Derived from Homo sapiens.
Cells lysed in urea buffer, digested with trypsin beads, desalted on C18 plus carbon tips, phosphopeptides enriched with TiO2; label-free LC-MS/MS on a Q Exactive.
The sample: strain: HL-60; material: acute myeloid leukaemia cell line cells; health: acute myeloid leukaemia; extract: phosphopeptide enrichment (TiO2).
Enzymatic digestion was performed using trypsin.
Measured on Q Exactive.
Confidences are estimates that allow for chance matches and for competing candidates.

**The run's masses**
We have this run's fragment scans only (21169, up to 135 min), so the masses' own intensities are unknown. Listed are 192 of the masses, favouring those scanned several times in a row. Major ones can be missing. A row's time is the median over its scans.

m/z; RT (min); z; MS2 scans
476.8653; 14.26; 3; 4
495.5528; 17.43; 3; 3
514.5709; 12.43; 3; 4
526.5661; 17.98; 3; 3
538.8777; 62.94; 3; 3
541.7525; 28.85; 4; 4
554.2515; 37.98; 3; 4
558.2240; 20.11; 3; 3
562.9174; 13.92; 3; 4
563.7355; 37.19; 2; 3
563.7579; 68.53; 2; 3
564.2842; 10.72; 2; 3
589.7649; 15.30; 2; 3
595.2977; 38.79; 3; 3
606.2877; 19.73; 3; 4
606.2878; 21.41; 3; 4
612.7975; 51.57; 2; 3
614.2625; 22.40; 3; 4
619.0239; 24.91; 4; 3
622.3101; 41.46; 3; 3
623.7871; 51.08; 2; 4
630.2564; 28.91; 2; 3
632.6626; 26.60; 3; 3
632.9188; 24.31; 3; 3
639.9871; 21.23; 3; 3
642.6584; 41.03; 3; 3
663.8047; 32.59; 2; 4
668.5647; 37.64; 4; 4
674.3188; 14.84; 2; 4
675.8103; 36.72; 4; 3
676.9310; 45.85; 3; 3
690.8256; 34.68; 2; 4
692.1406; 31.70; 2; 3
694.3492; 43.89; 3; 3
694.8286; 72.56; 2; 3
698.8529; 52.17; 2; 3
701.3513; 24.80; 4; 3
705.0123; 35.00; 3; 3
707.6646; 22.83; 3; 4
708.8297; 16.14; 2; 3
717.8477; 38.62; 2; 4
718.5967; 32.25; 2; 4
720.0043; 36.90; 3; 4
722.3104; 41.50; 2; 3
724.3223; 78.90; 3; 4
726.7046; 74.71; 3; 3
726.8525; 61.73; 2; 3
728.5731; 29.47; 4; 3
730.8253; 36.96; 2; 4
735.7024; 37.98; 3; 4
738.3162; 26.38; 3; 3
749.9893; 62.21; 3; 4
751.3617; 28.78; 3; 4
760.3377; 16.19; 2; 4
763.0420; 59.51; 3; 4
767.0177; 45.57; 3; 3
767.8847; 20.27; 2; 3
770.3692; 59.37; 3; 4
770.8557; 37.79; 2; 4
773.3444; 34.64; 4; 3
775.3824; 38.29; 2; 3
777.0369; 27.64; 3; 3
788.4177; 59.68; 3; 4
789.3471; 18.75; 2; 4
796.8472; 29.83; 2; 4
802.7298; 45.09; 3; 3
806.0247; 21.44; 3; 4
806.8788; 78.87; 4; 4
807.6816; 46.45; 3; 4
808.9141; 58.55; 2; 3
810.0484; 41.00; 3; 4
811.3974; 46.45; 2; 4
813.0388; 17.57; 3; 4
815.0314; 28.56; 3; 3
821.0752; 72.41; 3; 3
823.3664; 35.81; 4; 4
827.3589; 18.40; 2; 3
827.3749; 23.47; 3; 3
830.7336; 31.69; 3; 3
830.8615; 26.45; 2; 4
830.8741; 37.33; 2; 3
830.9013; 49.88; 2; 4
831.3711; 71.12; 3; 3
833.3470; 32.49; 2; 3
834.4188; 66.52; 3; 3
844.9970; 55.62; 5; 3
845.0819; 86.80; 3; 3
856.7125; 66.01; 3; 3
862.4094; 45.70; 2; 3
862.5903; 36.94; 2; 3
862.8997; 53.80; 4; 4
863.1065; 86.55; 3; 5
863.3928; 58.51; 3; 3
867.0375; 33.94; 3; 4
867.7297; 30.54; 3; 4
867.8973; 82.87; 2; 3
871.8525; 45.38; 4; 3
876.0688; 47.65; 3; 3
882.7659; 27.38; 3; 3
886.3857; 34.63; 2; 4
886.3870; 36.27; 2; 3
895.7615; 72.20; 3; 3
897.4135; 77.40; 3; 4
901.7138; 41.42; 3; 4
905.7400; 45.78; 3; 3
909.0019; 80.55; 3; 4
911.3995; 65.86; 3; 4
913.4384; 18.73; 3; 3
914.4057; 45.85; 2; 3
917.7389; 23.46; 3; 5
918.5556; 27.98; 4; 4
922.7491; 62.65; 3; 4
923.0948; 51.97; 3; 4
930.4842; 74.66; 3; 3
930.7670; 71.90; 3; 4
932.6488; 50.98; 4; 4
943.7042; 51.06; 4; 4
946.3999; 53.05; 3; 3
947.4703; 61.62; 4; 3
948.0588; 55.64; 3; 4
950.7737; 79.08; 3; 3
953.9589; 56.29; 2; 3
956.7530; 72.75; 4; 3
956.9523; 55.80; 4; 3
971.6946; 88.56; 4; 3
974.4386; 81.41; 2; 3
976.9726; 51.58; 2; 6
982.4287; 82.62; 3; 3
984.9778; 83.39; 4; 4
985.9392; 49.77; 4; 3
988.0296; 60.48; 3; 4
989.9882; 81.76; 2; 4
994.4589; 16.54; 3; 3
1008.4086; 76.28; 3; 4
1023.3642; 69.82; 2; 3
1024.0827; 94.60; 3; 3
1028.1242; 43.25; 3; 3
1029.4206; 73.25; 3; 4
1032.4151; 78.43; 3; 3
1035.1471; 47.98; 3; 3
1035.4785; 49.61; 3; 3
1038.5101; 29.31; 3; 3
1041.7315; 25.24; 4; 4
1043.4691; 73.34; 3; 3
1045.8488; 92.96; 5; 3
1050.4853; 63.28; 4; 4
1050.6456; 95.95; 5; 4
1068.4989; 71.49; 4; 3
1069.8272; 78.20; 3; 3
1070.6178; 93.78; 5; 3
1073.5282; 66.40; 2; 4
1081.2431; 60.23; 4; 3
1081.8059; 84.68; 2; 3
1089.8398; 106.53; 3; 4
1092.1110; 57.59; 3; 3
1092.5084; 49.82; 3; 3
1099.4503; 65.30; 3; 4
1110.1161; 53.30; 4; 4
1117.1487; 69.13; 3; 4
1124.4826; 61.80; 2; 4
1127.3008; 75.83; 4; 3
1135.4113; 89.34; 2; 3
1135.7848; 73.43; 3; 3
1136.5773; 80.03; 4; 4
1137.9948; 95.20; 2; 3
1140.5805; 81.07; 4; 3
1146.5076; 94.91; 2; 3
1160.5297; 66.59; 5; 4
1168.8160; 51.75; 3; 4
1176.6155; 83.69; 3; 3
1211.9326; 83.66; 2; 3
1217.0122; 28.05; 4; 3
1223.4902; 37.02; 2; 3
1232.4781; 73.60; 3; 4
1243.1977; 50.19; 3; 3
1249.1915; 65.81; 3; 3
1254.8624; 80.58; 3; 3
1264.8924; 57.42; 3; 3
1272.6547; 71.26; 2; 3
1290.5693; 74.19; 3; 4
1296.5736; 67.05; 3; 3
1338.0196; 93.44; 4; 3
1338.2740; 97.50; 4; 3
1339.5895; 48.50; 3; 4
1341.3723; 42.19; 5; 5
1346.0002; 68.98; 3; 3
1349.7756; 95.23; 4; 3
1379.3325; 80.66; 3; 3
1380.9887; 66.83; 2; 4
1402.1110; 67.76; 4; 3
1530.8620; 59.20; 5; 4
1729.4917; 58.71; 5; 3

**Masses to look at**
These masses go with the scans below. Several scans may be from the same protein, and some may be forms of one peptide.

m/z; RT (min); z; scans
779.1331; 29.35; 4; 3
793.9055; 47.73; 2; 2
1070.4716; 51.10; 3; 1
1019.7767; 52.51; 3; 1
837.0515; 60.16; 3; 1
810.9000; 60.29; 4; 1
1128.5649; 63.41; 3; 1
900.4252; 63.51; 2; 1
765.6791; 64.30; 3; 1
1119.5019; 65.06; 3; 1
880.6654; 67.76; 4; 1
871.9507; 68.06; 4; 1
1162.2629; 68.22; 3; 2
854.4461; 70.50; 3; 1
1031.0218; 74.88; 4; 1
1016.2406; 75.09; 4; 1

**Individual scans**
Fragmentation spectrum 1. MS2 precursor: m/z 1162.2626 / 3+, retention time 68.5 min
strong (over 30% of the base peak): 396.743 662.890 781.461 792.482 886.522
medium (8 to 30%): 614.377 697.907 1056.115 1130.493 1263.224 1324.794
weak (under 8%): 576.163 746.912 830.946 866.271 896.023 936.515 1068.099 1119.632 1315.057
Putative peptide: ILEGPQQSLSGS(ph)PLQPIPAS(ph)PPPQIPPGLRPR
Confidence in the match: 0.35
Could also be: ILEGPQQS(ph)LSGSPLQPIPAS(ph)PPPQIPPGLRPR (prob. 0.15); ILEGPQQSLS(ph)GSPLQPIPAS(ph)PPPQIPPGLRPR (prob. 0.10); none of these (prob. 0.40)
The site of the modification is ambiguous.
Fragment annotation for the leading candidate:
y(12)^2	662.890
y(15)-H3PO4^2	781.461
y(7)^2	396.743
y(17)-H3PO4^2	886.522
y(7)	792.482
y(12)	1324.794
y(11)^2	614.377

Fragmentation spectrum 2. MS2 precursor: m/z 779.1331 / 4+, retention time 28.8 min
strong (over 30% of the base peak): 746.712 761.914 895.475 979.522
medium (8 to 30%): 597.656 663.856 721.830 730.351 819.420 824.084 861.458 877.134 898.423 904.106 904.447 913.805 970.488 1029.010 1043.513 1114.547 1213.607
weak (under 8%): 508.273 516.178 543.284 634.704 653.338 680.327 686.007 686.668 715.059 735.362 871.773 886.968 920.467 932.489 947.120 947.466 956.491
Putative peptide: STAQQELDGKPAS(ph)PTPVIVASHTANKEEK
Confidence in the match: 0.60
Could also be: STAQQELDGKPASPT(ph)PVIVASHTANKEEK (prob. 0.30)
The site of the modification is ambiguous.
Fragment annotation for the leading candidate:
y(19)-H3PO4^2	979.522
y(14)^2	761.914
y(17)-H3PO4^2	895.475
y(9)	1043.513
y(11)	1213.607
y(12)^2	663.856
y(7)	819.420
y(10)	1114.547
y(19)^3	686.007
y(8)	956.491
y(14)^3	508.273

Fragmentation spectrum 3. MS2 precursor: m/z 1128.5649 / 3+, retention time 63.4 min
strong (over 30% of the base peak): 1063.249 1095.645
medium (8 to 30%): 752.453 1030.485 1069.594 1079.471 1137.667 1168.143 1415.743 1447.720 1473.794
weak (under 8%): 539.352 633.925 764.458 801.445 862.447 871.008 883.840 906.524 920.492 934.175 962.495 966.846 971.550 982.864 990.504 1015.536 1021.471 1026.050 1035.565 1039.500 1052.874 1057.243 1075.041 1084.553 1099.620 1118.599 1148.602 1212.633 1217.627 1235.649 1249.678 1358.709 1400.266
Putative peptide: IQFTSLYHKEEAPAS(ph)PLRPLYPQIS(ph)PLK
Confidence in the match: 0.90
Could also be: n/a
Fragment annotation:
y(13)-H3PO4^2	752.453
b(12)	1447.720
y(10)-H3PO4	1137.667
b(21)-H3PO4^2	1212.633
b(9)	1118.599
b(8)	990.504
y(10)-H2O	1217.627
y(13)^2	801.445
y(20)-H3PO4^2	1148.602
y(10)	1235.649
y(7)	862.447
y(19)-H3PO4^2	1084.553
y(5)-H3PO4	539.352

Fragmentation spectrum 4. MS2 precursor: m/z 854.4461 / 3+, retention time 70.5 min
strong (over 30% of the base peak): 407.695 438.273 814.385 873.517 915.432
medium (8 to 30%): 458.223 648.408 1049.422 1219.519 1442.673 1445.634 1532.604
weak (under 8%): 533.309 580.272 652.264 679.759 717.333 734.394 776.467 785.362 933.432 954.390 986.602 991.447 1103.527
Putative peptide: unassigned

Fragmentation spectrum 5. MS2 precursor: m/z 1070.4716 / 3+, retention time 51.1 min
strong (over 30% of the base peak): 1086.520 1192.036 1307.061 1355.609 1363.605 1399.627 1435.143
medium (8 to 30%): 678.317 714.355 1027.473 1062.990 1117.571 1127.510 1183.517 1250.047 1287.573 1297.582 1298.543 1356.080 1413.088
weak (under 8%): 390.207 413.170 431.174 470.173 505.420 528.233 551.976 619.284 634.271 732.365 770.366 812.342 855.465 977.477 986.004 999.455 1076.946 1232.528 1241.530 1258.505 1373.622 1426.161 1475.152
Putative peptide: no confident match

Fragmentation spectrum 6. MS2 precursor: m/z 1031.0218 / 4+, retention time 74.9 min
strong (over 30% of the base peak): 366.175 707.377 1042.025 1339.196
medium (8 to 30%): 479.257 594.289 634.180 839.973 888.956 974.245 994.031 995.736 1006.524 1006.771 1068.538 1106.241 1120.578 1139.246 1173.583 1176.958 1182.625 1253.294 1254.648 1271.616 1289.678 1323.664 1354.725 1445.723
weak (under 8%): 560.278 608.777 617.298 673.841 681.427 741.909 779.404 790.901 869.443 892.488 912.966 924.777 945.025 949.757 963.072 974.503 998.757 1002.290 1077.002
Putative peptide: DIHLDLPSNNNLVSKDTEEPLPVKESDQTLAALLS(ph)PK
Confidence in the match: 0.90
Could also be: n/a
Fragment annotation:
b(3)	366.175
y(25)-H3PO4^2	1339.196
b(6)	707.377
y(24)-H3PO4^2	1289.678
b(5)	594.289
y(12)	1323.664
y(21)^2	1173.583
y(16)^2	888.956
p-H3PO4^4	1006.524
p-H3PO4^4+i	1006.771
y(16)-H3PO4^2	839.973
y(18)^2	994.031
y(13)-H3PO4	1354.725
b(4)	479.257
b(13)	1445.723
y(14)^2	790.901
y(14)-H3PO4^2	741.909
b(12)^2	673.841
y(7)	779.404
y(8)	892.488
b(11)^2	617.298
y(18)-H3PO4^2	945.025
b(10)^2	560.278
b(11)-NH3^2	608.777
y(7)-H3PO4	681.427

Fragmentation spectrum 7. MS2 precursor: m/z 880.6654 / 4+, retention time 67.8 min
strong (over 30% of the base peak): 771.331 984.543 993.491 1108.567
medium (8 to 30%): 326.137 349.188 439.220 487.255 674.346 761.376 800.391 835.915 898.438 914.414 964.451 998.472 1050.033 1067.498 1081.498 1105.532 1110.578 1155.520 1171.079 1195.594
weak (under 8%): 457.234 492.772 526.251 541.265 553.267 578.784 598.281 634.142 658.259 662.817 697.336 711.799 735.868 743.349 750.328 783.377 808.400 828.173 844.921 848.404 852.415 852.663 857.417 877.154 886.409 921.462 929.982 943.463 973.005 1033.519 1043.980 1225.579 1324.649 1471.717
Putative peptide: SSHYGGS(ph)LPNVNQIGSGLAEFQSPLHSPLDSSR picked at isotope +1
Confidence in the match: 0.35
Could also be: S(ph)SHYGGSLPNVNQIGSGLAEFQSPLHSPLDSSR picked at isotope +1 (prob. 0.30); SS(ph)HYGGSLPNVNQIGSGLAEFQSPLHSPLDSSR picked at isotope +1 (prob. 0.20); none of these (prob. 0.15)
The site of the modification is ambiguous.
Fragment annotation for the leading candidate:
y(10)	1108.567
b(8)-H3PO4	771.331
y(7)	761.376
y(11)	1195.594
y(6)	674.346
y(15)^2	835.915
y(8)	898.438
y(14)^2	800.391
y(3)	349.188
b(11)-H3PO4	1081.498
y(13)^2	735.868
b(12)-H3PO4^2	598.281
b(7)-H3PO4	658.259

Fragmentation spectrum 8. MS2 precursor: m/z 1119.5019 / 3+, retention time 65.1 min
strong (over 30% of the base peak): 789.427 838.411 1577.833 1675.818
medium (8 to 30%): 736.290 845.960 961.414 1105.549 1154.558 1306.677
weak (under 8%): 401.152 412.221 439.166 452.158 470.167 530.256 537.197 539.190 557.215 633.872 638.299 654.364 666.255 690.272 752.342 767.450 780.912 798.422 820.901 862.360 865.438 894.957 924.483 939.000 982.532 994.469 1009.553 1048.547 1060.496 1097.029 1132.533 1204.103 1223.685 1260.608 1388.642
Putative peptide: EMGTSSQNDVDMSWIPQETLNQINKAS(ph)PR
Confidence in the match: 0.90
Could also be: n/a
Fragment annotation:
y(14)-H3PO4	1577.833
y(14)-H3PO4^2	789.427
y(14)	1675.818
y(14)^2	838.411
y(19)^2	1154.558
y(19)-H3PO4^2	1105.549
y(15)-H3PO4^2	845.960
y(9)-H3PO4	1009.553
b(4)-H2O	401.152
y(11)-H3PO4	1223.685
y(6)-H3PO4	654.364
y(15)^2	894.957
y(7)-H3PO4	767.450
y(17)-H3PO4^2	982.532
y(18)^2	1097.029
y(6)	752.342
y(3)	439.166
y(16)-H3PO4^2	939.000
y(7)	865.438
y(5)	638.299

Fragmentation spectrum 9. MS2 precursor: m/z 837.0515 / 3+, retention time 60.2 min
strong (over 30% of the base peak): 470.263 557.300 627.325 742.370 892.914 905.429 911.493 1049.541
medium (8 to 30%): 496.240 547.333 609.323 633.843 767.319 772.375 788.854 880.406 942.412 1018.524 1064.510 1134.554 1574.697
Putative peptide: LSEPSLPIEDS(ph)QDLYNASPEPK
Confidence in the match: 0.70
Could also be: LSEPS(ph)LPIEDSQDLYNASPEPK (prob. 0.10); LS(ph)EPSLPIEDSQDLYNASPEPK (prob. 0.05)
The site of the modification is ambiguous.
Fragment annotation for the leading candidate:
y(8)	905.429
y(7)	742.370
y(4)	470.263
b(6)	627.325
y(16)-H3PO4^2	892.914
y(5)	557.300
y(9)	1018.524
y(14)-H3PO4	1574.697
b(6)-H2O	609.323
b(5)-H2O	496.240

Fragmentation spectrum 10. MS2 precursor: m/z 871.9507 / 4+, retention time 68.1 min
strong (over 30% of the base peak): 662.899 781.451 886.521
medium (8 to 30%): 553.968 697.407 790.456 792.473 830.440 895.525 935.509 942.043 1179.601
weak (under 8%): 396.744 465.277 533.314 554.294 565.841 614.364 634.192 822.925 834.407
Putative peptide: ILEGPQQSLSGS(ph)PLQPIPAS(ph)PPPQIPPGLRPR
Confidence in the match: 0.55
Could also be: ILEGPQQS(ph)LSGSPLQPIPAS(ph)PPPQIPPGLRPR (prob. 0.20); ILEGPQQSLS(ph)GSPLQPIPAS(ph)PPPQIPPGLRPR (prob. 0.15)
The site of the modification is ambiguous.
Fragment annotation for the leading candidate:
y(17)-H3PO4^2	886.521
y(15)-H3PO4^2	781.451
y(12)^2	662.899
y(17)^2	935.509
y(15)^2	830.440
y(13)-H3PO4^2	697.407
y(7)	792.473
b(12)-H3PO4	1179.601
y(15)^3	553.968
y(11)^2	614.364
y(10)^2	565.841
y(7)^2	396.744
internal PQQSL	554.294

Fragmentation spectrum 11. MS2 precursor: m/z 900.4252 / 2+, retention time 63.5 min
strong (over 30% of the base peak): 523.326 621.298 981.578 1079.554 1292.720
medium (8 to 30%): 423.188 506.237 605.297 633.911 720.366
Putative peptide: S(ph)PQQTVPYVVPLS(ph)PK
Confidence in the match: 0.45
Could also be: SPQQT(ph)VPYVVPLS(ph)PK (prob. 0.10); none of these (prob. 0.45)
The site of the modification is ambiguous.
Fragment annotation for the leading candidate:
y(9)	1079.554
y(9)-H3PO4	981.578
y(5)-H3PO4	523.326
y(5)	621.298
y(4)-H2O	506.237
y(6)	720.366

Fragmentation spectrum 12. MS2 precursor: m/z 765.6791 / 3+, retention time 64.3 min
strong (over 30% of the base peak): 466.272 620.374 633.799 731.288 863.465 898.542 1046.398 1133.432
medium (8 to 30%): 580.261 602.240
Putative peptide: DKDDQEWESPS(ph)PPKPTVFI
Confidence in the match: 0.90
Could also be: n/a
Fragment annotation:
b(9)	1133.432
internal PPKPTV	620.374
b(6)	731.288
b(8)	1046.398
y(8)	898.542
b(5)	602.240

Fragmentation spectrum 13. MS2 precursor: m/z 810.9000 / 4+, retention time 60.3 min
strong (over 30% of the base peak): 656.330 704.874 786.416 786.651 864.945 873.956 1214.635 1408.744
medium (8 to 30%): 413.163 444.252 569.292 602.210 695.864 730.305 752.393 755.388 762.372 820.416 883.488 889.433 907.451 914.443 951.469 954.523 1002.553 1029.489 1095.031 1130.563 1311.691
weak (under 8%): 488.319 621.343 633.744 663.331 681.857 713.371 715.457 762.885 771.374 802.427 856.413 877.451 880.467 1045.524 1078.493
Putative peptide: PEEMDKPLISLHLVDS(ph)DSSLAKVPDEAPK
Confidence in the match: 0.80
Could also be: none of these (prob. 0.20)
Fragment annotation:
y(6)	656.330
p-H3PO4^4	786.416
b(12)^2	695.864
y(7)	755.388
y(24)-NH3^2	1311.691
b(21)-H3PO4^2	1130.563
b(6)	730.305
b(13)^2	752.393
y(8)	883.488
y(16)-H3PO4^2	820.416
y(4)	444.252
b(5)	602.210
b(20)-H3PO4^2	1095.031
y(9)	954.523
b(17)-H3PO4^2	951.469
b(19)-H2O^2	1078.493
y(20)-H3PO4^2	1045.524
y(14)-H3PO4^2	713.371
y(12)^2	621.343
y(24)^3	880.467

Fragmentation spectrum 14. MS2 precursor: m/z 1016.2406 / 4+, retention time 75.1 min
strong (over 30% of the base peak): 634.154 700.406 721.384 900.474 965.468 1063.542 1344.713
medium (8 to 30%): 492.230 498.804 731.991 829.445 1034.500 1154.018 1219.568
Putative peptide: ADSHEGEVAEGKLPS(ph)PPGPQELLDSPPALYAEPLDSLR
Confidence in the match: 0.30
Could also be: ADSHEGEVAEGKLPSPPGPQELLDS(ph)PPALYAEPLDSLR (prob. 0.15); ADS(ph)HEGEVAEGKLPSPPGPQELLDSPPALYAEPLDSLR (prob. 0.15); none of these (prob. 0.40)
The site of the modification is ambiguous.
Fragment annotation for the leading candidate:
y(13)^2	721.384
y(9)	1063.542
y(6)	700.406
y(12)	1344.713
y(8)	900.474
y(7)	829.445

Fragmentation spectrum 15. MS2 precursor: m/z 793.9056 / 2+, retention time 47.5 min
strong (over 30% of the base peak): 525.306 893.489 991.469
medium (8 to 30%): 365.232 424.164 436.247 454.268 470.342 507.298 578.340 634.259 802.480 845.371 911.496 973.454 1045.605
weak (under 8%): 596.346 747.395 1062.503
Putative peptide: APLATAAPPC(cam)S(ph)PLLK
Confidence in the match: 0.90
Could also be: n/a
Fragment annotation:
y(8)-H3PO4	893.489
y(8)	991.469
b(6)	525.306
y(4)	470.342
b(6)-H2O	507.298
b(5)-H2O	436.247
b(5)	454.268
y(8)-H2O	973.454
b(7)-H2O	578.340
y(9)	1062.503
b(7)	596.346

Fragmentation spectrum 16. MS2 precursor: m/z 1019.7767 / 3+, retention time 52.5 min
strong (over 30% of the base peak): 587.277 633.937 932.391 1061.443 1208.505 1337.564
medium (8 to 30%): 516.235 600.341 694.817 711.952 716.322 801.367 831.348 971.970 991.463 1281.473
Putative peptide: IKGSS(ph)PGIQDTLEAEDGAFETDEAPEDR
Confidence in the match: 0.65
Could also be: IKGS(ph)SPGIQDTLEAEDGAFETDEAPEDR (prob. 0.15); IKGSSPGIQDT(ph)LEAEDGAFETDEAPEDR (prob. 0.05)
The site of the modification is ambiguous.
Fragment annotation for the leading candidate:
y(10)	1208.505
y(8)	932.391
y(9)	1061.443
y(5)	587.277
y(4)	516.235
y(7)	831.348
b(13)-H2O^2	694.817
y(6)	716.322

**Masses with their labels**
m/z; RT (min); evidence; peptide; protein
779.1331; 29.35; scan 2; STAQQELDGKPAS(ph)PTPVIVASHTANKEEK (site uncertain); COPB2
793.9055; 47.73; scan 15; APLATAAPPC(cam)S(ph)PLLK; CEBPE
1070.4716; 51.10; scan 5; not assigned; -
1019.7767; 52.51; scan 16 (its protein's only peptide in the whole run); IKGSS(ph)PGIQDTLEAEDGAFETDEAPEDR (site uncertain); WDR3 (rests on one peptide)
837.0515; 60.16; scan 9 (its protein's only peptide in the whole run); LSEPSLPIEDS(ph)QDLYNASPEPK (site uncertain); CLSPN (rests on one peptide)
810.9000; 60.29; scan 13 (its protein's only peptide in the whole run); PEEMDKPLISLHLVDS(ph)DSSLAKVPDEAPK (uncertain); STEAP3, if the peptide is right (rests on one peptide)
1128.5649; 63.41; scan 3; IQFTSLYHKEEAPAS(ph)PLRPLYPQIS(ph)PLK; FOXK1
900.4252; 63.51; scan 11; S(ph)PQQTVPYVVPLS(ph)PK (only a guess); SCML2, if the peptide is right
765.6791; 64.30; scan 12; DKDDQEWESPS(ph)PPKPTVFI; DAP
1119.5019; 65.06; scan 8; EMGTSSQNDVDMSWIPQETLNQINKAS(ph)PR; SSR1
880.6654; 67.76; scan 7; SSHYGGS(ph)LPNVNQIGSGLAEFQSPLHSPLDSSR picked at isotope +1 (site uncertain); CRTC2
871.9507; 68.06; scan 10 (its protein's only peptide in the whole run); ILEGPQQSLSGS(ph)PLQPIPAS(ph)PPPQIPPGLRPR (site uncertain); POLR1G (rests on one peptide)
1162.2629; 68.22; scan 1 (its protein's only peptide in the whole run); ILEGPQQSLSGS(ph)PLQPIPAS(ph)PPPQIPPGLRPR (only a guess); POLR1G, if the peptide is right (rests on one peptide)
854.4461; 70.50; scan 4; not assigned; -
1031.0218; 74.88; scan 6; DIHLDLPSNNNLVSKDTEEPLPVKESDQTLAALLS(ph)PK; SON
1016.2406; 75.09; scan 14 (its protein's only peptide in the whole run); ADSHEGEVAEGKLPS(ph)PPGPQELLDSPPALYAEPLDSLR (only a guess); DOK1, if the peptide is right (rests on one peptide)